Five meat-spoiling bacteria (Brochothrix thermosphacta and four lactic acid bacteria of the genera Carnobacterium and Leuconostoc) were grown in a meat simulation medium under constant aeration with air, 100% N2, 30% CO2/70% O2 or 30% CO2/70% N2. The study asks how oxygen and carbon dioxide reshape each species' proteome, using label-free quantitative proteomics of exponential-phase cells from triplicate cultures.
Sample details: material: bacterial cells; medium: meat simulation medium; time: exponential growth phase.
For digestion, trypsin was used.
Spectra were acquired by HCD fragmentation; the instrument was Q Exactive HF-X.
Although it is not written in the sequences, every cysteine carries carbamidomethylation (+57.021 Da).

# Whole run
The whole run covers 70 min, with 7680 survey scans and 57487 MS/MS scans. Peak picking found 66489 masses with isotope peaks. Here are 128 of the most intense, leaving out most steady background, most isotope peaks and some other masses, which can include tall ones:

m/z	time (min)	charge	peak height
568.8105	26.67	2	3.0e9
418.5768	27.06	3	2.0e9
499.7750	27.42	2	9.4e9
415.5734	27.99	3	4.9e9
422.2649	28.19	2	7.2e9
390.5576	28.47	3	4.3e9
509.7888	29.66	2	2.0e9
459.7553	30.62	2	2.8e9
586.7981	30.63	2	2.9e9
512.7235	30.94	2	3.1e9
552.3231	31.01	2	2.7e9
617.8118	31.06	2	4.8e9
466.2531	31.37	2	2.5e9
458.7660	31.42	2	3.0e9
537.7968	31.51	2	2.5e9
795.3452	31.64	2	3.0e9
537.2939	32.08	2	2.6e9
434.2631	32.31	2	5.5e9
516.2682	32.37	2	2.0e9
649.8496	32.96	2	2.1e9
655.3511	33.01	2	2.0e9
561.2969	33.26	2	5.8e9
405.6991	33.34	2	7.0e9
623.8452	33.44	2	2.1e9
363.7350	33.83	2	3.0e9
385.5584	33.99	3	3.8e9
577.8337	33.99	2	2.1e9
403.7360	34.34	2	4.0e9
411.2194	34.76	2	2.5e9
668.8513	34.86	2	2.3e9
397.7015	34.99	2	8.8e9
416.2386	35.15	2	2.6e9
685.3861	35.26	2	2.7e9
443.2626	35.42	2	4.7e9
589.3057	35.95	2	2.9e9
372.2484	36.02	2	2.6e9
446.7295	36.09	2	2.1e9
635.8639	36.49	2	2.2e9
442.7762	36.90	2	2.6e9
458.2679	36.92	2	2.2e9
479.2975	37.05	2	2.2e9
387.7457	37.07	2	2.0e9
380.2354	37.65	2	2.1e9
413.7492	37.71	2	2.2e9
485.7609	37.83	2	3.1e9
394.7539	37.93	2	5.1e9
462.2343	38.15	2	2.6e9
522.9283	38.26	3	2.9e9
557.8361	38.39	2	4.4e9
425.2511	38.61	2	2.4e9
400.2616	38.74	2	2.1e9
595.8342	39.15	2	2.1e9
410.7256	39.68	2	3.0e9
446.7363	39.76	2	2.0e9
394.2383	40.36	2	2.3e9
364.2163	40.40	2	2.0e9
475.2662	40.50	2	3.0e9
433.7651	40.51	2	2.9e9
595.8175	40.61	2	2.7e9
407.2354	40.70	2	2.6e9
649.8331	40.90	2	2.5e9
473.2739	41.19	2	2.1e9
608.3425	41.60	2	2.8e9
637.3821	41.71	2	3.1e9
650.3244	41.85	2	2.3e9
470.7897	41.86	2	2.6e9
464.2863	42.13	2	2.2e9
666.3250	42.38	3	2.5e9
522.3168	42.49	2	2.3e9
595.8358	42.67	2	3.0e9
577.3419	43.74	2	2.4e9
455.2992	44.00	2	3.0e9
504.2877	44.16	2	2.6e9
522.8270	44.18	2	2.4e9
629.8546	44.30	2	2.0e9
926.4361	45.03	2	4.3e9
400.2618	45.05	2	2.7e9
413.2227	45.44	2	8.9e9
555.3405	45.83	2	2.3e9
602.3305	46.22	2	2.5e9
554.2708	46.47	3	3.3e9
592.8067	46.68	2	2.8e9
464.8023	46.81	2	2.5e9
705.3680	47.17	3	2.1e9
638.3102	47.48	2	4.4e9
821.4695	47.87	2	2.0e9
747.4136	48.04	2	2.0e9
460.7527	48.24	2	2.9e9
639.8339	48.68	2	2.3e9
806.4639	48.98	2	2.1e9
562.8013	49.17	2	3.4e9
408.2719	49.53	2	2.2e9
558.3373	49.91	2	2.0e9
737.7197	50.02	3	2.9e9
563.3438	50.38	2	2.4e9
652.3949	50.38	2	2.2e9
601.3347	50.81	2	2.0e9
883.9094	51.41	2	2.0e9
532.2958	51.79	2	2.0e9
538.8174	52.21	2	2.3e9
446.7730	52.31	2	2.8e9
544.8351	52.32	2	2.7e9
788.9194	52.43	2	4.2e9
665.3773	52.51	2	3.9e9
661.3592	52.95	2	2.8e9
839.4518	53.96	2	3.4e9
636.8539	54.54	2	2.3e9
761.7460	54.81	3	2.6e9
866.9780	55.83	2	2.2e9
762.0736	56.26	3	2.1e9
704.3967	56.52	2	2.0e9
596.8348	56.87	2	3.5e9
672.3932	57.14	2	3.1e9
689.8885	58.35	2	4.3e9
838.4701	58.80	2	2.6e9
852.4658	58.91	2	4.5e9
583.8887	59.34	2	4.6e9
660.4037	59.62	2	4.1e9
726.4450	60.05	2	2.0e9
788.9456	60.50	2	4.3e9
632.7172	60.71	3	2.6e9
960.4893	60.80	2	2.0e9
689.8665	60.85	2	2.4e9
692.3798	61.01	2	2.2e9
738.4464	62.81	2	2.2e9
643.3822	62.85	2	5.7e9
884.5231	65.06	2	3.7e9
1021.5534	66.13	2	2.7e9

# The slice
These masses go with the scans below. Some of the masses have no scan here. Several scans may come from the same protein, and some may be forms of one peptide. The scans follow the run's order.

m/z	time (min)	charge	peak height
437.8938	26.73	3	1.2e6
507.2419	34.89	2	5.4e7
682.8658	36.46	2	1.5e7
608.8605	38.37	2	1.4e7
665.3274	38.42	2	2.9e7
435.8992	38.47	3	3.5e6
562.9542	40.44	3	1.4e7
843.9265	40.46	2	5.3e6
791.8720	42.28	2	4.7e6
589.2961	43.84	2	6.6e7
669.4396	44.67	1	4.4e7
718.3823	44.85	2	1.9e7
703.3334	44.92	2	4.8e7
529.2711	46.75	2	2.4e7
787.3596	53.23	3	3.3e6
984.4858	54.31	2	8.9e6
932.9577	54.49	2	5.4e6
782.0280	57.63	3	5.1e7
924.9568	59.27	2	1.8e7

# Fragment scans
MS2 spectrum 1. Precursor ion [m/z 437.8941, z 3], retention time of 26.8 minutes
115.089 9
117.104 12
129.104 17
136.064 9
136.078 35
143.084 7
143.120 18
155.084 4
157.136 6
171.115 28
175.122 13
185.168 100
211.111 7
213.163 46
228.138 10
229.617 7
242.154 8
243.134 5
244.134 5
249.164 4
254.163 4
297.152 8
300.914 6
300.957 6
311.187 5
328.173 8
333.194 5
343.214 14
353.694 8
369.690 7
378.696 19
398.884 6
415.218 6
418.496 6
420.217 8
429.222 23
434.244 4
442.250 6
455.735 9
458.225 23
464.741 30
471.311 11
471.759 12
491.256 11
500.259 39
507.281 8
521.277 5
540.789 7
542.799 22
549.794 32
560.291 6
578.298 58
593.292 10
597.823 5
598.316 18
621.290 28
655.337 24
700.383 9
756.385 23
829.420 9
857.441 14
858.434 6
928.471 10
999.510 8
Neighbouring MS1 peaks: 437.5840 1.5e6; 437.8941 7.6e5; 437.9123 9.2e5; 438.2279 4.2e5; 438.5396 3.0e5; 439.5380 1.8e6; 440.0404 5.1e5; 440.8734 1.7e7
Best hit: RPGM[Oxidation]YIGSTSAR (99%)
From: DNA gyrase subunit B (gyrB, A0A1D2L125)
Peak annotations:
115.089 9 unknown
117.104 12 unknown
129.104 17 unknown
136.064 9 unknown
136.078 35 imm Y
143.084 7 unknown
143.120 18 unknown
155.084 4 unknown
157.136 6 unknown
171.115 28 unknown
175.122 13 y1
185.168 100 unknown
211.111 7 unknown
213.163 46 unknown
228.138 10 unknown
229.617 7 b4 2+
242.154 8 unknown
243.134 5 unknown
244.134 5 unknown
249.164 4 unknown
254.163 4 b2
297.152 8 unknown
300.914 6 unknown
300.957 6 unknown
311.187 5 b3
328.173 8 unknown
333.194 5 y3
343.214 14 unknown
353.694 8 unknown
369.690 7 unknown
378.696 19 unknown
398.884 6 unknown
415.218 6 unknown
418.496 6 unknown
420.217 8 unknown
429.222 23 unknown
434.244 4 y4
442.250 6 unknown
455.735 9 unknown
458.225 23 b4
464.741 30 unknown
471.311 11 unknown
471.759 12 unknown
491.256 11 unknown
500.259 39 unknown
507.281 8 unknown
521.277 5 y5
540.789 7 unknown
542.799 22 unknown
549.794 32 unknown
560.291 6 y6-H2O
578.298 58 y6
593.292 10 a5
597.823 5 unknown
598.316 18 unknown
621.290 28 b5
655.337 24 unknown
700.383 9 unknown
756.385 23 unknown
829.420 9 unknown
857.441 14 unknown
858.434 6 unknown
928.471 10 unknown
999.510 8 unknown

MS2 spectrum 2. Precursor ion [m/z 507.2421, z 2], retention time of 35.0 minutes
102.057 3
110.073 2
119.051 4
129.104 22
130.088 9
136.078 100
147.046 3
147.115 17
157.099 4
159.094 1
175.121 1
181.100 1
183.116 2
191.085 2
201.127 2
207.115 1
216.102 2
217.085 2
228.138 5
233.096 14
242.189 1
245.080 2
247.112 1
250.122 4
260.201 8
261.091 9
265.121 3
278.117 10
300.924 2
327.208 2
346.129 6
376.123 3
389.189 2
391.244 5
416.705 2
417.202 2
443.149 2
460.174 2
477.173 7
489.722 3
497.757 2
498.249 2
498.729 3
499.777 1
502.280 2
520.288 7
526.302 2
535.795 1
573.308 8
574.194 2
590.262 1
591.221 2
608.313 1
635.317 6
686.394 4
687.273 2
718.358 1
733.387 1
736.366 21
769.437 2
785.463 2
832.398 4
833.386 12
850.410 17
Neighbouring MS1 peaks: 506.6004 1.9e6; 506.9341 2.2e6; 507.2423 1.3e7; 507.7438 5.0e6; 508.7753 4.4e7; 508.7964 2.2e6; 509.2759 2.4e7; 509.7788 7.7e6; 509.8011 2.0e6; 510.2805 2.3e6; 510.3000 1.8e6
Best hit: YNTDEMIK (99%)
From: Bacteriocin transport accessory protein (BTBSAS_310005, A0A2X0S3K6)
Peak annotations:
102.057 3 imm E
110.073 2 unknown
119.051 4 unknown
129.104 22 y1-H2O
130.088 9 y1-NH3
136.078 100 imm Y
147.046 3 unknown
147.115 17 y1
157.099 4 unknown
159.094 1 unknown
175.121 1 unknown
181.100 1 unknown
183.116 2 unknown
191.085 2 unknown
201.127 2 unknown
207.115 1 unknown
216.102 2 internal NT
217.085 2 internal TD
228.138 5 unknown
233.096 14 unknown
242.189 1 y2-H2O
245.080 2 internal DE
247.112 1 unknown
250.122 4 a2
260.201 8 y2
261.091 9 b2-NH3
265.121 3 unknown
278.117 10 b2
300.924 2 unknown
327.208 2 unknown
346.129 6 internal TDE
376.123 3 internal DEM
389.189 2 unknown
391.244 5 y3
416.705 2 y7-H2O 2+
417.202 2 unknown
443.149 2 unknown
460.174 2 internal NTDE
477.173 7 b4-NH3
489.722 3 unknown
497.757 2 unknown
498.249 2 unknown
498.729 3 p-NH3 2+
499.777 1 unknown
502.280 2 y4-H2O
520.288 7 y4
526.302 2 unknown
535.795 1 unknown
573.308 8 unknown
574.194 2 unknown
590.262 1 unknown
591.221 2 unknown
608.313 1 unknown
635.317 6 y5
686.394 4 unknown
687.273 2 unknown
718.358 1 y6-H2O
733.387 1 unknown
736.366 21 y6
769.437 2 unknown
785.463 2 unknown
832.398 4 y7-H2O
833.386 12 y7-NH3
850.410 17 y7
Apparently also in the isolation window: GAVVLPNGTGK, 2+, precursor 506.80. Ions: b3 228.138, b4 327.208, y6 573.308, y7 686.394, y8 785.463

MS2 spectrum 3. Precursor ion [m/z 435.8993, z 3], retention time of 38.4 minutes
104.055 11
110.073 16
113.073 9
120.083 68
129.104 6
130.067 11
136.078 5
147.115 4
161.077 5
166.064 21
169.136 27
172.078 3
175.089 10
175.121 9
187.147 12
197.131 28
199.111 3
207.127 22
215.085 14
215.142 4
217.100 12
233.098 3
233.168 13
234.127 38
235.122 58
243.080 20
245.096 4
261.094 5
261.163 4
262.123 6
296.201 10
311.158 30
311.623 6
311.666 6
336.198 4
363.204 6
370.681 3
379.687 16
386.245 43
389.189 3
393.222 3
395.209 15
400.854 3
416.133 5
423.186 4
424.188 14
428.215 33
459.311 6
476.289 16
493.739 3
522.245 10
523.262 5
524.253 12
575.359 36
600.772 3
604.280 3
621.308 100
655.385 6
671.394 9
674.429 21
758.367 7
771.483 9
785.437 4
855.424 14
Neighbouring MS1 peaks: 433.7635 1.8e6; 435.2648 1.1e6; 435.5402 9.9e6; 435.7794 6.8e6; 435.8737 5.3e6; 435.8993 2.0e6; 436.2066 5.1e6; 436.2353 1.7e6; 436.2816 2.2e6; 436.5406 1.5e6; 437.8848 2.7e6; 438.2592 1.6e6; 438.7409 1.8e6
Best hit: FLMENPDVGRK (90%)
From: DNA gyrase subunit B (gyrB, A0A1D2L125)
Peak annotations:
104.055 11 imm M
110.073 16 unknown
113.073 9 unknown
120.083 68 imm F
129.104 6 y1-H2O
130.067 11 unknown
136.078 5 unknown
147.115 4 y1
161.077 5 unknown
166.064 21 unknown
169.136 27 unknown
172.078 3 unknown
175.089 10 unknown
175.121 9 unknown
187.147 12 unknown
197.131 28 unknown
199.111 3 unknown
207.127 22 unknown
215.085 14 unknown
215.142 4 unknown
217.100 12 unknown
233.098 3 unknown
233.168 13 a2
234.127 38 unknown
235.122 58 unknown
243.080 20 unknown
245.096 4 unknown
261.094 5 unknown
261.163 4 b2
262.123 6 unknown
296.201 10 unknown
311.158 30 unknown
311.623 6 unknown
311.666 6 unknown
336.198 4 y6 2+
363.204 6 unknown
370.681 3 unknown
379.687 16 unknown
386.245 43 unknown
389.189 3 unknown
393.222 3 y7 2+
395.209 15 unknown
400.854 3 unknown
416.133 5 unknown
423.186 4 unknown
424.188 14 unknown
428.215 33 unknown
459.311 6 y4
476.289 16 unknown
493.739 3 unknown
522.245 10 unknown
523.262 5 y9 2+
524.253 12 unknown
575.359 36 unknown
600.772 3 unknown
604.280 3 unknown
621.308 100 unknown
655.385 6 unknown
671.394 9 y6
674.429 21 unknown
758.367 7 unknown
771.483 9 unknown
785.437 4 y7
855.424 14 unknown
Apparently also in the isolation window: VPVVLTSR, 2+, precursor 435.78. Ions: y1 175.121, b2 197.131, b3 296.201, y3 363.204, y4 476.289, y5 575.359, y6 674.429, y7 771.483

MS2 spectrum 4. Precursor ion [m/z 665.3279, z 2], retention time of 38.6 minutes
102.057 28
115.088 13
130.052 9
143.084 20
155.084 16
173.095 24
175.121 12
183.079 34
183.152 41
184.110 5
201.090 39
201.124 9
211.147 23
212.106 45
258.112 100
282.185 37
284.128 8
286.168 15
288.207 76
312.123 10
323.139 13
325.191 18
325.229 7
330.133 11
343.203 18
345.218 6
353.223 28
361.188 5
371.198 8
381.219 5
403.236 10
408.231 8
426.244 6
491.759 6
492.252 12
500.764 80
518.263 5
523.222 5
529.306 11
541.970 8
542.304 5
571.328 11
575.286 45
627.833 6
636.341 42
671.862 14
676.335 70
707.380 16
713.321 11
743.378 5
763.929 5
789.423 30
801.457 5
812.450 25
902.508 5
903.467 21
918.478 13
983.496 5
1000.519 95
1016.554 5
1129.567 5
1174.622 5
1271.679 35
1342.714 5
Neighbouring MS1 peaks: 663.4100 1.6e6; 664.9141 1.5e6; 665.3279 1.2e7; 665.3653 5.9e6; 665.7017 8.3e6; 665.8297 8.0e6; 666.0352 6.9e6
Best hit: EAEPNLTGDDIR (99%)
From: DNA gyrase subunit B (gyrB, A0A1D2L125)
Peak annotations:
102.057 28 a1
115.088 13 unknown
130.052 9 unknown
143.084 20 unknown
155.084 16 unknown
173.095 24 a2
175.121 12 y1
183.079 34 b2-H2O
183.152 41 unknown
184.110 5 internal PN-CO
201.090 39 b2
201.124 9 unknown
211.147 23 unknown
212.106 45 internal PN
258.112 100 unknown
282.185 37 unknown
284.128 8 unknown
286.168 15 unknown
288.207 76 y2
312.123 10 b3-H2O
323.139 13 unknown
325.191 18 internal PNL
325.229 7 unknown
330.133 11 b3
343.203 18 unknown
345.218 6 unknown
353.223 28 unknown
361.188 5 unknown
371.198 8 unknown
381.219 5 unknown
403.236 10 y3
408.231 8 unknown
426.244 6 internal PNLT
491.759 6 y9-H2O 2+
492.252 12 y9-NH3 2+
500.764 80 y9 2+
518.263 5 y4
523.222 5 b5-H2O
529.306 11 unknown
541.970 8 unknown
542.304 5 unknown
571.328 11 unknown
575.286 45 y5
627.833 6 unknown
636.341 42 unknown
671.862 14 unknown
676.335 70 y6
707.380 16 unknown
713.321 11 unknown
743.378 5 unknown
763.929 5 unknown
789.423 30 y7
801.457 5 unknown
812.450 25 unknown
902.508 5 unknown
903.467 21 y8
918.478 13 unknown
983.496 5 y9-NH3
1000.519 95 y9
1016.554 5 unknown
1129.567 5 y10
1174.622 5 unknown
1271.679 35 unknown
1342.714 5 unknown

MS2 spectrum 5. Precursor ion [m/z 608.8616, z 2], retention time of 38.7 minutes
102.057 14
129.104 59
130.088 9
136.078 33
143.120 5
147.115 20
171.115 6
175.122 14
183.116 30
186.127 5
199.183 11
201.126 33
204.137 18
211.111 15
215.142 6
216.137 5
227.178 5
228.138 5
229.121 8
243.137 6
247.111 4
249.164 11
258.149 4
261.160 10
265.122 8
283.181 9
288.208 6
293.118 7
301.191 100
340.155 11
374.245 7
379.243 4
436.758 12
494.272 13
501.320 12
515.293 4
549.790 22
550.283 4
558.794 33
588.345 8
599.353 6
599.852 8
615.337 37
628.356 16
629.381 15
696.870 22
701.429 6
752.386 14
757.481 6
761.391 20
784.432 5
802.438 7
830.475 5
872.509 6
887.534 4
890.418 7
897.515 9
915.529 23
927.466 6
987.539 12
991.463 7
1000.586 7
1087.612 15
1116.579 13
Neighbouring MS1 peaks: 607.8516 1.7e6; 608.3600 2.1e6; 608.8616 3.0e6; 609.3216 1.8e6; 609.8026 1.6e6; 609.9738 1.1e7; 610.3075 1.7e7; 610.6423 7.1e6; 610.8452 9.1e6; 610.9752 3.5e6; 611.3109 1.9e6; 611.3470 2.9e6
Best hit: KSGLEISSLPGK as its M+1 isotope (99%)
From: DNA gyrase subunit B (gyrB, A0A1D2L125)
Peak annotations:
102.057 14 imm E
129.104 59 y1-H2O
130.088 9 y1-NH3
136.078 33 unknown
143.120 5 unknown
147.115 20 y1
171.115 6 unknown
175.122 14 unknown
183.116 30 unknown
186.127 5 y2-H2O
199.183 11 unknown
201.126 33 unknown
204.137 18 y2
211.111 15 unknown
215.142 6 unknown
216.137 5 b2
227.178 5 unknown
228.138 5 unknown
229.121 8 unknown
243.137 6 unknown
247.111 4 unknown
249.164 11 unknown
258.149 4 internal SGL
261.160 10 unknown
265.122 8 unknown
283.181 9 y3-H2O
288.208 6 unknown
293.118 7 unknown
301.191 100 y3
340.155 11 unknown
374.245 7 unknown
379.243 4 unknown
436.758 12 unknown
494.272 13 unknown
501.320 12 unknown
515.293 4 b5
549.790 22 unknown
550.283 4 unknown
558.794 33 unknown
588.345 8 y6
599.353 6 p-H2O 2+
599.852 8 p-NH3 2+
615.337 37 unknown
628.356 16 unknown
629.381 15 unknown
696.870 22 unknown
701.429 6 y7
752.386 14 unknown
757.481 6 unknown
761.391 20 unknown
784.432 5 b8-H2O
802.438 7 b8
830.475 5 y8
872.509 6 unknown
887.534 4 a9
890.418 7 unknown
897.515 9 b9-H2O
915.529 23 b9
927.466 6 unknown
987.539 12 unknown
991.463 7 unknown
1000.586 7 y10
1087.612 15 y11
1116.579 13 unknown

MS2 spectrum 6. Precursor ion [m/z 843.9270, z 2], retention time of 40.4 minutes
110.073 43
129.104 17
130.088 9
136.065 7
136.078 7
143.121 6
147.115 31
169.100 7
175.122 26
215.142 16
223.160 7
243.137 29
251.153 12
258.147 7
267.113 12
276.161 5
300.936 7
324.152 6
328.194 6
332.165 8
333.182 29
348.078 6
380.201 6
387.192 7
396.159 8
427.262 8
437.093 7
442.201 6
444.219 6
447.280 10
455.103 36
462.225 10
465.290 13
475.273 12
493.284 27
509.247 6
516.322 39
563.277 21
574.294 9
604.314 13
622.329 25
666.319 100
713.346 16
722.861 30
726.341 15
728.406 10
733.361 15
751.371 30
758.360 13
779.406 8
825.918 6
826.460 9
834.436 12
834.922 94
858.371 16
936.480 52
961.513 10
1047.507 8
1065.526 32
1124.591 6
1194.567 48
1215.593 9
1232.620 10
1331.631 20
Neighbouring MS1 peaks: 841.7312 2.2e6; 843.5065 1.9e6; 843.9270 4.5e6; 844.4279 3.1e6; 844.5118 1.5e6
Best hit: ELLHEEPIYTEGEK (99%)
From: DNA gyrase subunit B (gyrB, A0A1D2L125)
Peak annotations:
110.073 43 imm H
129.104 17 y1-H2O
130.088 9 y1-NH3
136.065 7 unknown
136.078 7 imm Y
143.121 6 unknown
147.115 31 y1
169.100 7 unknown
175.122 26 unknown
215.142 16 a2
223.160 7 internal LH-CO
243.137 29 b2
251.153 12 internal LH
258.147 7 y2-H2O
267.113 12 internal HE
276.161 5 y2
300.936 7 unknown
324.152 6 unknown
328.194 6 unknown
332.165 8 unknown
333.182 29 y3
348.078 6 unknown
380.201 6 internal LHE
387.192 7 unknown
396.159 8 internal HEE
427.262 8 unknown
437.093 7 unknown
442.201 6 unknown
444.219 6 y4-H2O
447.280 10 unknown
455.103 36 unknown
462.225 10 y4
465.290 13 a4
475.273 12 b4-H2O
493.284 27 b4
509.247 6 internal LHEE
516.322 39 unknown
563.277 21 y5
574.294 9 unknown
604.314 13 b5-H2O
622.329 25 b5
666.319 100 y11 2+
713.346 16 unknown
722.861 30 y12 2+
726.341 15 y6
728.406 10 unknown
733.361 15 b6-H2O
751.371 30 b6
758.360 13 unknown
779.406 8 y13 2+
825.918 6 unknown
826.460 9 unknown
834.436 12 unknown
834.922 94 p-H2O 2+
858.371 16 unknown
936.480 52 y8
961.513 10 b8
1047.507 8 y9-H2O
1065.526 32 y9
1124.591 6 unknown
1194.567 48 y10
1215.593 9 unknown
1232.620 10 unknown
1331.631 20 y11

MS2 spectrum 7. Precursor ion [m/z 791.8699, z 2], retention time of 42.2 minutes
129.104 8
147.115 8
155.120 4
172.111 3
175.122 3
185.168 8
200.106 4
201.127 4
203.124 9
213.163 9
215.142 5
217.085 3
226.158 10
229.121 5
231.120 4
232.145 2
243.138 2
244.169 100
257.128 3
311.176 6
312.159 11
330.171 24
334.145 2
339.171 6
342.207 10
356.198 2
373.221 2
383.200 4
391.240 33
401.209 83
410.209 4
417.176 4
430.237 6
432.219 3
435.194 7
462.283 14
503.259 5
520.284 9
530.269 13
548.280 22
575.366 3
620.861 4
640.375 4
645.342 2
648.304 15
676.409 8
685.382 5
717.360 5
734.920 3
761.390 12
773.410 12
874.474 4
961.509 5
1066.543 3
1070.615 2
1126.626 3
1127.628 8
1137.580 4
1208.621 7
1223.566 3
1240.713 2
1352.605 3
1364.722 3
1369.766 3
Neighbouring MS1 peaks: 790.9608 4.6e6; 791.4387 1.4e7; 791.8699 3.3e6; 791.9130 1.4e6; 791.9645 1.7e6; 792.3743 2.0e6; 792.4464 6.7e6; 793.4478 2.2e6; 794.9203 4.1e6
Best hit: VMEDM[Oxidation]SIIGETEGR (90%)
From: DNA gyrase subunit B (gyrB, A0A1D2L125)
Peak annotations:
129.104 8 unknown
147.115 8 unknown
155.120 4 unknown
172.111 3 unknown
175.122 3 y1
185.168 8 unknown
200.106 4 unknown
201.127 4 unknown
203.124 9 a2
213.163 9 unknown
215.142 5 unknown
217.085 3 unknown
226.158 10 unknown
229.121 5 unknown
231.120 4 b2
232.145 2 y2
243.138 2 unknown
244.169 100 unknown
257.128 3 unknown
311.176 6 unknown
312.159 11 unknown
330.171 24 unknown
334.145 2 unknown
339.171 6 unknown
342.207 10 unknown
356.198 2 unknown
373.221 2 unknown
383.200 4 unknown
391.240 33 unknown
401.209 83 unknown
410.209 4 unknown
417.176 4 unknown
430.237 6 unknown
432.219 3 unknown
435.194 7 unknown
462.283 14 unknown
503.259 5 unknown
520.284 9 unknown
530.269 13 unknown
548.280 22 unknown
575.366 3 unknown
620.861 4 unknown
640.375 4 unknown
645.342 2 unknown
648.304 15 y6
676.409 8 unknown
685.382 5 unknown
717.360 5 unknown
734.920 3 unknown
761.390 12 y7
773.410 12 unknown
874.474 4 y8
961.509 5 y9
1066.543 3 unknown
1070.615 2 unknown
1126.626 3 unknown
1127.628 8 unknown
1137.580 4 unknown
1208.621 7 unknown
1223.566 3 y11
1240.713 2 unknown
1352.605 3 y12
1364.722 3 unknown
1369.766 3 unknown
Apparently also in the isolation window: IVEIGSDVKPLPGEK, 2+, precursor 790.96. Ions: y1 147.115, b2 213.163, b3 342.207, y4 430.237, y6 640.375, y11 1126.626

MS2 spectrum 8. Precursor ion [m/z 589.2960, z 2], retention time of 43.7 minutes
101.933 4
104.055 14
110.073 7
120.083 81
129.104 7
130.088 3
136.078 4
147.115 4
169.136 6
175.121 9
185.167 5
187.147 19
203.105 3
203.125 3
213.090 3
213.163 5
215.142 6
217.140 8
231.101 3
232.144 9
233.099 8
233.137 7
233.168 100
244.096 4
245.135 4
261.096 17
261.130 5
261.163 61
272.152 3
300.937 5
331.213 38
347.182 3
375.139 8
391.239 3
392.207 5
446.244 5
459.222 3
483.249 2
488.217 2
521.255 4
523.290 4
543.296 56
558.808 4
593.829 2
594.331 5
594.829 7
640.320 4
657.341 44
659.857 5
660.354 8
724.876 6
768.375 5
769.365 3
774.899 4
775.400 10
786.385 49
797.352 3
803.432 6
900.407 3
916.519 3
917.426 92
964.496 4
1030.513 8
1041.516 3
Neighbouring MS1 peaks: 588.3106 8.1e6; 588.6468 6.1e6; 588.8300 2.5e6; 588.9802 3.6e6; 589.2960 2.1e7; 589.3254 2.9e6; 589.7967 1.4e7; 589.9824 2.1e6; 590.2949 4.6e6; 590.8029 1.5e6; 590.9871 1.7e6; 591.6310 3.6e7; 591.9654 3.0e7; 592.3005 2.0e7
Against scan 3, this peptide measures about 128.10 Da lighter. The peaks in common include scan 3's b2. Shifted by that mass, divided by the ion's charge: that scan's y4 to 331.213 (y3 here), y6 to 543.296 (y5 here), y6 2+ to 272.152 (y5 2+ here), y7 to 657.341 (y6 here), y9 2+ to 459.222 (y8 2+ here).
Best hit: FLMENPDVGR (99%)
From: DNA gyrase subunit B (gyrB, A0A1D2L125)
Peak annotations:
101.933 4 unknown
104.055 14 imm M
110.073 7 unknown
120.083 81 imm F
129.104 7 unknown
130.088 3 unknown
136.078 4 unknown
147.115 4 unknown
169.136 6 unknown
175.121 9 y1
185.167 5 unknown
187.147 19 unknown
203.105 3 unknown
203.125 3 unknown
213.090 3 internal PD
213.163 5 unknown
215.142 6 unknown
217.140 8 internal LM-CO
231.101 3 unknown
232.144 9 y2
233.099 8 internal ME-CO
233.137 7 unknown
233.168 100 a2
244.096 4 internal EN
245.135 4 internal LM
261.096 17 internal ME
261.130 5 unknown
261.163 61 b2
272.152 3 y5 2+
300.937 5 unknown
331.213 38 y3
347.182 3 unknown
375.139 8 internal MEN
391.239 3 unknown
392.207 5 b3
446.244 5 y4
459.222 3 y8 2+
483.249 2 unknown
488.217 2 unknown
521.255 4 b4
523.290 4 unknown
543.296 56 y5
558.808 4 unknown
593.829 2 unknown
594.331 5 unknown
594.829 7 unknown
640.320 4 y6-NH3
657.341 44 y6
659.857 5 unknown
660.354 8 unknown
724.876 6 unknown
768.375 5 y7-H2O
769.365 3 y7-NH3
774.899 4 unknown
775.400 10 unknown
786.385 49 y7
797.352 3 unknown
803.432 6 unknown
900.407 3 y8-NH3
916.519 3 unknown
917.426 92 y8
964.496 4 unknown
1030.513 8 y9
1041.516 3 unknown

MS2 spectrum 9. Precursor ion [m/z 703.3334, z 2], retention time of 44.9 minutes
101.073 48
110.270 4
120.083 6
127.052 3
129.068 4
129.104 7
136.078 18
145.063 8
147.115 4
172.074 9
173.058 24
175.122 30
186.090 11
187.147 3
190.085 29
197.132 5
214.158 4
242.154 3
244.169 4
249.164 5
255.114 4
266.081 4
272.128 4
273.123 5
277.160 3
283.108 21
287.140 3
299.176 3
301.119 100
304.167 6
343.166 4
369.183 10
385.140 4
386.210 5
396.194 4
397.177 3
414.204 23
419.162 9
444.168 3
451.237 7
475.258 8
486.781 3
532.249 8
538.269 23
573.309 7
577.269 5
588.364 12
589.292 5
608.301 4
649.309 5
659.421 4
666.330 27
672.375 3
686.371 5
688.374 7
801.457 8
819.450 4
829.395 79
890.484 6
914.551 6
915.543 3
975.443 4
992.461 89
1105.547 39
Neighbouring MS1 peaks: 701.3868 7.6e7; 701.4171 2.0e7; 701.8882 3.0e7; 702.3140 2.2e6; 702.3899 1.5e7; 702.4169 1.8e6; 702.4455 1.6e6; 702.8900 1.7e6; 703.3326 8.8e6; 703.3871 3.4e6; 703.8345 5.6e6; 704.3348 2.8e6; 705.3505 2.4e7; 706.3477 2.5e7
Best hit: DGQLYYQSFER (99%)
From: DNA gyrase subunit B (gyrB, A0A1D2L125)
Peak annotations:
101.073 48 imm Q
110.270 4 unknown
120.083 6 imm F
127.052 3 unknown
129.068 4 unknown
129.104 7 unknown
136.078 18 imm Y
145.063 8 a2
147.115 4 unknown
172.074 9 unknown
173.058 24 b2
175.122 30 y1
186.090 11 internal GQ
187.147 3 unknown
190.085 29 unknown
197.132 5 unknown
214.158 4 internal QL-CO
242.154 3 internal QL
244.169 4 unknown
249.164 5 internal LY-CO
255.114 4 unknown
266.081 4 unknown
272.128 4 unknown
273.123 5 a3
277.160 3 internal LY
283.108 21 b3-H2O
287.140 3 y2-NH3
299.176 3 internal GQL
301.119 100 b3
304.167 6 y2
343.166 4 unknown
369.183 10 unknown
385.140 4 unknown
386.210 5 a4
396.194 4 b4-H2O
397.177 3 b4-NH3
414.204 23 b4
419.162 9 unknown
444.168 3 unknown
451.237 7 y3
475.258 8 unknown
486.781 3 unknown
532.249 8 unknown
538.269 23 y4
573.309 7 unknown
577.269 5 b5
588.364 12 unknown
589.292 5 unknown
608.301 4 y9-H2O 2+
649.309 5 y5-NH3
659.421 4 unknown
666.330 27 y5
672.375 3 unknown
686.371 5 unknown
688.374 7 unknown
801.457 8 unknown
819.450 4 unknown
829.395 79 y6
890.484 6 unknown
914.551 6 unknown
915.543 3 unknown
975.443 4 y7-NH3
992.461 89 y7
1105.547 39 y8

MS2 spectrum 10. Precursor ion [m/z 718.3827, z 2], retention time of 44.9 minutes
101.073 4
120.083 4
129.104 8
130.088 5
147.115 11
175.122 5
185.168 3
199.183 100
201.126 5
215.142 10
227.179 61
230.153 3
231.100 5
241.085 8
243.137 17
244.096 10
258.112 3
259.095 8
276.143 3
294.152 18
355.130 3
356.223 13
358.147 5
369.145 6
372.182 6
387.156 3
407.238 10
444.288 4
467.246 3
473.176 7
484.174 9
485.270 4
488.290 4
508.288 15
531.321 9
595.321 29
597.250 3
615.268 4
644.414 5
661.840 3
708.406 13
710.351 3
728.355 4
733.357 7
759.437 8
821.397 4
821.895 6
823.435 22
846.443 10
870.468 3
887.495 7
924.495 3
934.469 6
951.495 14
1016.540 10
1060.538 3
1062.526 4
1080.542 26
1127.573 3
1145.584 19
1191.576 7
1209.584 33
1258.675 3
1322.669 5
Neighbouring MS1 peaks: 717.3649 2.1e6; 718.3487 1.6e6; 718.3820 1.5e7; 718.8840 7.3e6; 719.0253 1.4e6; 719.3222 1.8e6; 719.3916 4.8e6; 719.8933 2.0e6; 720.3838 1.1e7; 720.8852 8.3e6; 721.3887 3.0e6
Best hit: ILEEQDLSTLM[Oxidation]K (99%)
From: Bacteriocin transport accessory protein (BTBSAS_310005, A0A2X0S3K6)
Peak annotations:
101.073 4 imm Q
120.083 4 unknown
129.104 8 y1-H2O
130.088 5 y1-NH3
147.115 11 y1
175.122 5 unknown
185.168 3 unknown
199.183 100 a2
201.126 5 internal LS
215.142 10 internal TL
227.179 61 b2
230.153 3 y2-CH4SO
231.100 5 internal EE-CO
241.085 8 internal EE-H2O
243.137 17 internal LE
244.096 10 internal QD
258.112 3 internal EQ
259.095 8 internal EE
276.143 3 y2-H2O
294.152 18 y2
355.130 3 unknown
356.223 13 b3
358.147 5 unknown
369.145 6 internal EEQ-H2O
372.182 6 internal LEE
387.156 3 internal EEQ
407.238 10 y3
444.288 4 y4-CH4SO
467.246 3 y8-H2O 2+
473.176 7 unknown
484.174 9 unknown
485.270 4 b4
488.290 4 unknown
508.288 15 y4
531.321 9 y5-CH4SO
595.321 29 y5
597.250 3 unknown
615.268 4 unknown
644.414 5 unknown
661.840 3 y11 2+
708.406 13 y6
710.351 3 b6-H2O
728.355 4 b6
733.357 7 unknown
759.437 8 y7-CH4SO
821.397 4 unknown
821.895 6 unknown
823.435 22 y7
846.443 10 unknown
870.468 3 unknown
887.495 7 y8-CH4SO
924.495 3 unknown
934.469 6 y8-NH3
951.495 14 y8
1016.540 10 y9-CH4SO
1060.538 3 unknown
1062.526 4 y9-H2O
1080.542 26 y9
1127.573 3 unknown
1145.584 19 y10-CH4SO
1191.576 7 y10-H2O
1209.584 33 y10
1258.675 3 y11-CH4SO
1322.669 5 y11

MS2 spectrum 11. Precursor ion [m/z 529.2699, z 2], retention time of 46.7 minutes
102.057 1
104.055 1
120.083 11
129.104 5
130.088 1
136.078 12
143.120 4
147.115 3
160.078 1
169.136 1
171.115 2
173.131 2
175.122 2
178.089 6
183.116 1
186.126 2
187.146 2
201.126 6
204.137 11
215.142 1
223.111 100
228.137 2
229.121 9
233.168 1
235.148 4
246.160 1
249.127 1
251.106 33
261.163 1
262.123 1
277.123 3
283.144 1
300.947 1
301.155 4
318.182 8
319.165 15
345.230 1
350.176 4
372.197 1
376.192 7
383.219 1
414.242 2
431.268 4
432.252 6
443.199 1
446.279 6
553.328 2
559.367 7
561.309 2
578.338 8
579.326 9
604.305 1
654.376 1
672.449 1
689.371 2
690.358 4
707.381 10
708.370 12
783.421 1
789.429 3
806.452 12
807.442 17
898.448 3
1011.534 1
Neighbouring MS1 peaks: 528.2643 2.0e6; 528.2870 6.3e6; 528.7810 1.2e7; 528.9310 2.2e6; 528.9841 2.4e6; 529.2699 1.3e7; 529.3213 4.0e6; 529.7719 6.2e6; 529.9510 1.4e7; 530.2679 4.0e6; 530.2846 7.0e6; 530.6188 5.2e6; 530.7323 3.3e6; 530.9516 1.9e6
Best hit: SYVEFLN[Deamidated]GK (80%) / other (20%)
From: DNA gyrase subunit B (gyrB, A0A1D2L125), if the peptide is right
Peak annotations:
102.057 1 imm E
104.055 1 unknown
120.083 11 imm F
129.104 5 y1-H2O
130.088 1 y1-NH3
136.078 12 imm Y
143.120 4 unknown
147.115 3 y1
160.078 1 unknown
169.136 1 unknown
171.115 2 unknown
173.131 2 unknown
175.122 2 unknown
178.089 6 unknown
183.116 1 unknown
186.126 2 y2-H2O
187.146 2 unknown
201.126 6 internal VE-CO
204.137 11 y2
215.142 1 unknown
223.111 100 a2
228.137 2 unknown
229.121 9 internal VE
233.168 1 internal FL-CO
235.148 4 unknown
246.160 1 unknown
249.127 1 internal EF-CO
251.106 33 b2
261.163 1 internal FL
262.123 1 unknown
277.123 3 internal EF
283.144 1 unknown
300.947 1 unknown
301.155 4 y3-H2O
318.182 8 unknown
319.165 15 y3
345.230 1 unknown
350.176 4 b3
372.197 1 unknown
376.192 7 internal VEF
383.219 1 unknown
414.242 2 y4-H2O
431.268 4 unknown
432.252 6 y4
443.199 1 unknown
446.279 6 unknown
553.328 2 unknown
559.367 7 unknown
561.309 2 unknown
578.338 8 unknown
579.326 9 y5
604.305 1 unknown
654.376 1 unknown
672.449 1 unknown
689.371 2 unknown
690.358 4 y6-H2O
707.381 10 unknown
708.370 12 y6
783.421 1 unknown
789.429 3 y7-H2O
806.452 12 unknown
807.442 17 y7
898.448 3 unknown
1011.534 1 unknown

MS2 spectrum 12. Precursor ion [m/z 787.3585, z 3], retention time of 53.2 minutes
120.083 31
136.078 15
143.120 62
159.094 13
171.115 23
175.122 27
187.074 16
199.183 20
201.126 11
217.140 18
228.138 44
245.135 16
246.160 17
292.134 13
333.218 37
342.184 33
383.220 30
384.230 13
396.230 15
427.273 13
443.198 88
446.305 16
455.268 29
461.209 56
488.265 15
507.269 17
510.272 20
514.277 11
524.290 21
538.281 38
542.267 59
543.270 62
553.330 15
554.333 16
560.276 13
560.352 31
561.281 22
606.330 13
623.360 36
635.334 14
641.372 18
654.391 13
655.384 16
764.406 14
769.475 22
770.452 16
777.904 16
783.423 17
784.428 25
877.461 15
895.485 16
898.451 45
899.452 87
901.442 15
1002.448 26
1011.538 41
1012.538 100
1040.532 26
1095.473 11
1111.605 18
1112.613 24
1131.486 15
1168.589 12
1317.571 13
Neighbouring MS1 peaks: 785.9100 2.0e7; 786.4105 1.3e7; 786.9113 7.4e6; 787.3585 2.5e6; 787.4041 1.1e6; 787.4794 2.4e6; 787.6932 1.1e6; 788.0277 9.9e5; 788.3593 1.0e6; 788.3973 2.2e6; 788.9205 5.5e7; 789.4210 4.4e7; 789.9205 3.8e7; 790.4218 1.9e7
Best hit: GLGEMNAEQLWETTM[Oxidation]DPEHR (90%)
From: DNA gyrase subunit B (gyrB, A0A1D2L125)
Peak annotations:
120.083 31 unknown
136.078 15 unknown
143.120 62 a2
159.094 13 imm W
171.115 23 b2
175.122 27 y1
187.074 16 unknown
199.183 20 unknown
201.126 11 unknown
217.140 18 unknown
228.138 44 b3
245.135 16 unknown
246.160 17 unknown
292.134 13 unknown
333.218 37 unknown
342.184 33 unknown
383.220 30 unknown
384.230 13 unknown
396.230 15 unknown
427.273 13 unknown
443.198 88 unknown
446.305 16 unknown
455.268 29 unknown
461.209 56 unknown
488.265 15 unknown
507.269 17 unknown
510.272 20 unknown
514.277 11 unknown
524.290 21 unknown
538.281 38 y4
542.267 59 unknown
543.270 62 unknown
553.330 15 unknown
554.333 16 unknown
560.276 13 unknown
560.352 31 unknown
561.281 22 unknown
606.330 13 unknown
623.360 36 unknown
635.334 14 unknown
641.372 18 unknown
654.391 13 unknown
655.384 16 unknown
764.406 14 unknown
769.475 22 unknown
770.452 16 unknown
777.904 16 unknown
783.423 17 unknown
784.428 25 unknown
877.461 15 unknown
895.485 16 unknown
898.451 45 unknown
899.452 87 unknown
901.442 15 unknown
1002.448 26 y8
1011.538 41 unknown
1012.538 100 unknown
1040.532 26 unknown
1095.473 11 y18 2+
1111.605 18 unknown
1112.613 24 unknown
1131.486 15 y9
1168.589 12 unknown
1317.571 13 y10

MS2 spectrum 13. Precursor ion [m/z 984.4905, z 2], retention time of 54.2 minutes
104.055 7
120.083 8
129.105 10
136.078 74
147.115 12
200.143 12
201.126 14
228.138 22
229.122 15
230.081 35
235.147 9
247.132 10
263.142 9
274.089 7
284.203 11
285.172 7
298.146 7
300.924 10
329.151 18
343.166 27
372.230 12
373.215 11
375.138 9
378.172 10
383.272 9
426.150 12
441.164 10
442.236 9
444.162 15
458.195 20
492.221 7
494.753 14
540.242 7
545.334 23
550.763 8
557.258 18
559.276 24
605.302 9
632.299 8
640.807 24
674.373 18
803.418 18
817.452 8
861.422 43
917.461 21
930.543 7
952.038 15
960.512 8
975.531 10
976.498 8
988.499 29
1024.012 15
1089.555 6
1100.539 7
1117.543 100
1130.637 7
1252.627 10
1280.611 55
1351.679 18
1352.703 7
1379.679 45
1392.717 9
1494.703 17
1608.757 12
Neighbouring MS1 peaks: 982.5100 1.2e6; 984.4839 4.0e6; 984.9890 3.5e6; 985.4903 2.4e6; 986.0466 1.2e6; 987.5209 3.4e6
Best hit: RQFIEENAEYVDNLDI (99%)
From: DNA gyrase subunit B (gyrB, A0A1D2L125)
Peak annotations:
104.055 7 unknown
120.083 8 imm F
129.105 10 unknown
136.078 74 imm Y
147.115 12 unknown
200.143 12 internal NL-CO
201.126 14 unknown
228.138 22 internal NL
229.122 15 y2-H2O
230.081 35 internal DN
235.147 9 internal YV-CO
247.132 10 y2
263.142 9 internal YV
274.089 7 unknown
284.203 11 unknown
285.172 7 b2
298.146 7 unknown
300.924 10 unknown
329.151 18 internal VDN
343.166 27 internal DNL
372.230 12 unknown
373.215 11 unknown
375.138 9 unknown
378.172 10 internal YVD
383.272 9 unknown
426.150 12 unknown
441.164 10 unknown
442.236 9 internal VDNL
444.162 15 unknown
458.195 20 internal DNLD
492.221 7 unknown
494.753 14 b8 2+
540.242 7 unknown
545.334 23 unknown
550.763 8 b9-NH3 2+
557.258 18 unknown
559.276 24 b9 2+
605.302 9 unknown
632.299 8 b10-NH3 2+
640.807 24 b10 2+
674.373 18 b5
803.418 18 b6
817.452 8 unknown
861.422 43 b14 2+
917.461 21 b7
930.543 7 unknown
952.038 15 unknown
960.512 8 unknown
975.531 10 unknown
976.498 8 unknown
988.499 29 b8
1024.012 15 unknown
1089.555 6 a9
1100.539 7 unknown
1117.543 100 b9
1130.637 7 unknown
1252.627 10 unknown
1280.611 55 b10
1351.679 18 a11
1352.703 7 unknown
1379.679 45 b11
1392.717 9 unknown
1494.703 17 b12
1608.757 12 b13

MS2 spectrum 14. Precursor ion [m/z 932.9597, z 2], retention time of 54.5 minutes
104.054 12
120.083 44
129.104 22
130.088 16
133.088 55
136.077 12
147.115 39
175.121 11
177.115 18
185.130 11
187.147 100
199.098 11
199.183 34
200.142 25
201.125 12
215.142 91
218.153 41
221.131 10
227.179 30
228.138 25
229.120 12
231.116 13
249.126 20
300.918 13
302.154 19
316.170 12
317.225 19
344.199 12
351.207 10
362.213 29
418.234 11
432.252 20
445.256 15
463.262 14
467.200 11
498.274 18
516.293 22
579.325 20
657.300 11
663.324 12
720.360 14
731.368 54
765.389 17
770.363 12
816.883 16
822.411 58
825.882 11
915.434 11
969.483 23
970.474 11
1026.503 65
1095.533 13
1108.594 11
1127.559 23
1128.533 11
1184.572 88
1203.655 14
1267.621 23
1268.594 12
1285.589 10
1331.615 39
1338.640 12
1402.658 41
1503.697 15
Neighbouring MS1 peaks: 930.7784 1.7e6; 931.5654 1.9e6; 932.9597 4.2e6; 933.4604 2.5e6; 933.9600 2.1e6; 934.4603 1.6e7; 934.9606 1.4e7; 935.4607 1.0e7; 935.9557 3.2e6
Best hit: TIFTAM[Oxidation]GTGFGGEFDVAK (99%)
From: DNA gyrase subunit B (gyrB, A0A1D2L125)
Peak annotations:
104.054 12 imm M
120.083 44 imm F
129.104 22 y1-H2O
130.088 16 y1-NH3
133.088 55 unknown
136.077 12 unknown
147.115 39 y1
175.121 11 unknown
177.115 18 unknown
185.130 11 unknown
187.147 100 a2
199.098 11 unknown
199.183 34 unknown
200.142 25 y2-H2O
201.125 12 y2-NH3
215.142 91 b2
218.153 41 y2
221.131 10 internal FT-CO
227.179 30 unknown
228.138 25 unknown
229.120 12 unknown
231.116 13 internal FT-H2O
249.126 20 internal FT
300.918 13 unknown
302.154 19 unknown
316.170 12 unknown
317.225 19 y3
344.199 12 b3-H2O
351.207 10 unknown
362.213 29 b3
418.234 11 unknown
432.252 20 y4
445.256 15 b4-H2O
463.262 14 b4
467.200 11 internal FTAM[Oxidation]
498.274 18 unknown
516.293 22 b5-H2O
579.325 20 y5
657.300 11 y13-H2O 2+
663.324 12 b6-H2O
720.360 14 unknown
731.368 54 unknown
765.389 17 y7
770.363 12 unknown
816.883 16 y16-H2O 2+
822.411 58 y8
825.882 11 y16 2+
915.434 11 unknown
969.483 23 y9
970.474 11 unknown
1026.503 65 y10
1095.533 13 unknown
1108.594 11 unknown
1127.559 23 y11
1128.533 11 unknown
1184.572 88 y12
1203.655 14 unknown
1267.621 23 y13-CH4SO
1268.594 12 unknown
1285.589 10 unknown
1331.615 39 y13
1338.640 12 unknown
1402.658 41 y14
1503.697 15 y15

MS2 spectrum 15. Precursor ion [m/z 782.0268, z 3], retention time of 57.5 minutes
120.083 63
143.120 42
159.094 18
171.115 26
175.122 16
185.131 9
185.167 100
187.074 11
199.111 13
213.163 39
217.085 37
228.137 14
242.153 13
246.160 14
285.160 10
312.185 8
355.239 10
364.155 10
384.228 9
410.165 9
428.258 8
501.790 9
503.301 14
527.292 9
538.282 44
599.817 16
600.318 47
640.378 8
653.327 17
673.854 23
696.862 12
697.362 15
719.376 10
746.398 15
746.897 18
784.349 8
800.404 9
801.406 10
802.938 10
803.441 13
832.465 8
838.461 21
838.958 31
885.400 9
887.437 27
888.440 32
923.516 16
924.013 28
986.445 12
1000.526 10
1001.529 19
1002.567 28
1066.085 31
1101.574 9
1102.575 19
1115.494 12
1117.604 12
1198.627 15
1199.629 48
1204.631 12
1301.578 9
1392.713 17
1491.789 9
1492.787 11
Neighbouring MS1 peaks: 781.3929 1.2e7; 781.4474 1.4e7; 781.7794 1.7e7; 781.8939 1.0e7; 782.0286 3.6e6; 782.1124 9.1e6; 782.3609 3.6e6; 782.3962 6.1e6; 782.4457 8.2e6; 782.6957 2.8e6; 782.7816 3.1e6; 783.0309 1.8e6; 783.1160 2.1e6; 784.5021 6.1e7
Compared with scan 12, this peptide measures about 16.00 Da lighter. Shared peaks include that scan's b2, b3, y1 and y4. Moved by the same mass: scan 12's y8 to 986.445, y9 to 1115.494, y10 to 1301.578.
Best hit: GLGEMNAEQLWETTMDPEHR (90%)
From: DNA gyrase subunit B (gyrB, A0A1D2L125)
Peak annotations:
120.083 63 unknown
143.120 42 a2
159.094 18 imm W
171.115 26 b2
175.122 16 y1
185.131 9 unknown
185.167 100 unknown
187.074 11 unknown
199.111 13 unknown
213.163 39 unknown
217.085 37 unknown
228.137 14 b3
242.153 13 unknown
246.160 14 unknown
285.160 10 unknown
312.185 8 y2
355.239 10 unknown
364.155 10 unknown
384.228 9 unknown
410.165 9 unknown
428.258 8 unknown
501.790 9 unknown
503.301 14 unknown
527.292 9 unknown
538.282 44 y4
599.817 16 unknown
600.318 47 unknown
640.378 8 unknown
653.327 17 unknown
673.854 23 unknown
696.862 12 unknown
697.362 15 unknown
719.376 10 unknown
746.398 15 unknown
746.897 18 unknown
784.349 8 y6
800.404 9 unknown
801.406 10 unknown
802.938 10 unknown
803.441 13 unknown
832.465 8 unknown
838.461 21 unknown
838.958 31 unknown
885.400 9 y7
887.437 27 unknown
888.440 32 unknown
923.516 16 unknown
924.013 28 unknown
986.445 12 y8
1000.526 10 unknown
1001.529 19 unknown
1002.567 28 unknown
1066.085 31 unknown
1101.574 9 unknown
1102.575 19 unknown
1115.494 12 y9
1117.604 12 unknown
1198.627 15 unknown
1199.629 48 unknown
1204.631 12 unknown
1301.578 9 y10
1392.713 17 unknown
1491.789 9 unknown
1492.787 11 unknown
Apparently also in the isolation window: VLNGLGIAIVSTSEGVITDKEAR, 3+, precursor 781.45. Ions: b2 213.163, y2 246.160, b4 384.228, y4 503.301, y6 719.376, y7 832.465, y10 1117.604, y11 1204.631, y13 1392.713, y14 1491.789

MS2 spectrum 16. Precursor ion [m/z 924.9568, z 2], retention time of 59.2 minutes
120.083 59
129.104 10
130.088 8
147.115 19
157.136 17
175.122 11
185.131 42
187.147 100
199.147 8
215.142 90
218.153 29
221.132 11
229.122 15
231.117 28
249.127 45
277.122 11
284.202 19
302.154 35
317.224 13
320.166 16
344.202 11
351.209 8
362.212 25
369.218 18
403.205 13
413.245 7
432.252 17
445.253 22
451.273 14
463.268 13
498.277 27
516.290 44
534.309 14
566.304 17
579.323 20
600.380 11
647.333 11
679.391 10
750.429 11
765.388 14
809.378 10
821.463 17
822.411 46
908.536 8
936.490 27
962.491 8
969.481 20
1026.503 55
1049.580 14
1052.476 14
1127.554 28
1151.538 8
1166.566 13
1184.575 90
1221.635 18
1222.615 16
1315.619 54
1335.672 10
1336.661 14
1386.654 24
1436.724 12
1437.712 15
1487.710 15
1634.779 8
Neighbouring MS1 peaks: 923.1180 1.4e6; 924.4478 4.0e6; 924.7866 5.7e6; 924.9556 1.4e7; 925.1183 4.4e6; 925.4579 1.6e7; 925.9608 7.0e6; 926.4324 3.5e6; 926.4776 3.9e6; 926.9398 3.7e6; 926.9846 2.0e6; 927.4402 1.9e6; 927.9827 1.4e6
Relative to scan 14, the neutral mass is about 16.01 Da lighter. Recurring here: that scan's y4, y5, y7, y8, y9, y10, y11 and y12. Shifted by that mass: scan 14's y13 to 1315.619, y14 to 1386.654, y15 to 1487.710.
Best hit: TIFTAMGTGFGGEFDVAK (99%)
From: DNA gyrase subunit B (gyrB, A0A1D2L125)
Peak annotations:
120.083 59 imm F
129.104 10 y1-H2O
130.088 8 y1-NH3
147.115 19 y1
157.136 17 unknown
175.122 11 unknown
185.131 42 unknown
187.147 100 a2
199.147 8 unknown
215.142 90 b2
218.153 29 y2
221.132 11 internal FT-CO
229.122 15 unknown
231.117 28 internal FT-H2O
249.127 45 internal FT
277.122 11 internal EF
284.202 19 unknown
302.154 35 internal FTA-H2O
317.224 13 y3
320.166 16 internal FTA
344.202 11 b3-H2O
351.209 8 unknown
362.212 25 b3
369.218 18 unknown
403.205 13 unknown
413.245 7 unknown
432.252 17 y4
445.253 22 b4-H2O
451.273 14 unknown
463.268 13 unknown
498.277 27 unknown
516.290 44 b5-H2O
534.309 14 unknown
566.304 17 unknown
579.323 20 y5
600.380 11 unknown
647.333 11 b6-H2O
679.391 10 unknown
750.429 11 unknown
765.388 14 y7
809.378 10 y16-NH3 2+
821.463 17 unknown
822.411 46 y8
908.536 8 unknown
936.490 27 unknown
962.491 8 unknown
969.481 20 y9
1026.503 55 y10
1049.580 14 unknown
1052.476 14 unknown
1127.554 28 y11
1151.538 8 unknown
1166.566 13 y12-H2O
1184.575 90 y12
1221.635 18 unknown
1222.615 16 unknown
1315.619 54 y13
1335.672 10 unknown
1336.661 14 unknown
1386.654 24 y14
1436.724 12 unknown
1437.712 15 unknown
1487.710 15 y15
1634.779 8 y16

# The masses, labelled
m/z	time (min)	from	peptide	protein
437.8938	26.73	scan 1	RPGM[Oxidation]YIGSTSAR	gyrB
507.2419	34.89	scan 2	YNTDEMIK	Bacteriocin transport accessory protein (A0A2X0S3K6)
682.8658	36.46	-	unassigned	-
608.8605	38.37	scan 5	KSGLEISSLPGK as its M+1 isotope	gyrB
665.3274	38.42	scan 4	EAEPNLTGDDIR	gyrB
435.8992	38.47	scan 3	FLMENPDVGRK	gyrB
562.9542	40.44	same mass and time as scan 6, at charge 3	ELLHEEPIYTEGEK	gyrB
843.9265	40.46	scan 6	ELLHEEPIYTEGEK	gyrB
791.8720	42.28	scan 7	VMEDM[Oxidation]SIIGETEGR	gyrB
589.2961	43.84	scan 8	FLMENPDVGR	gyrB
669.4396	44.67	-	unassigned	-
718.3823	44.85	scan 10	ILEEQDLSTLM[Oxidation]K	Bacteriocin transport accessory protein (A0A2X0S3K6)
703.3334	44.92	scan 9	DGQLYYQSFER	gyrB
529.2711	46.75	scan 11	SYVEFLN[Deamidated]GK (uncertain)	gyrB, if the peptide is right
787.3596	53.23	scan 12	GLGEMNAEQLWETTM[Oxidation]DPEHR	gyrB
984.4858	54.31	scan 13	RQFIEENAEYVDNLDI	gyrB
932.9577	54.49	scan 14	TIFTAM[Oxidation]GTGFGGEFDVAK	gyrB
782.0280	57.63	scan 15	GLGEMNAEQLWETTMDPEHR	gyrB
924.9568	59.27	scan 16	TIFTAMGTGFGGEFDVAK	gyrB

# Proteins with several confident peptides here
- Scans 1, 3, 4, 5, 6, 7, 8, 9, 12, 13, 14, 15 and 16: 11 peptides of DNA gyrase subunit B (gyrB, A0A1D2L125). These scans cover residues 33-44, 147-157, 160-173, 246-259, 317-328, 372-382, 407-418, 481-498, 583-602 and 631-646 of its 646 residues. Scan 11 may belong here too.
- Scans 2 and 10: 2 peptides of Bacteriocin transport accessory protein (BTBSAS_310005, A0A2X0S3K6). These scans cover residues 30-49 of its 180 residues.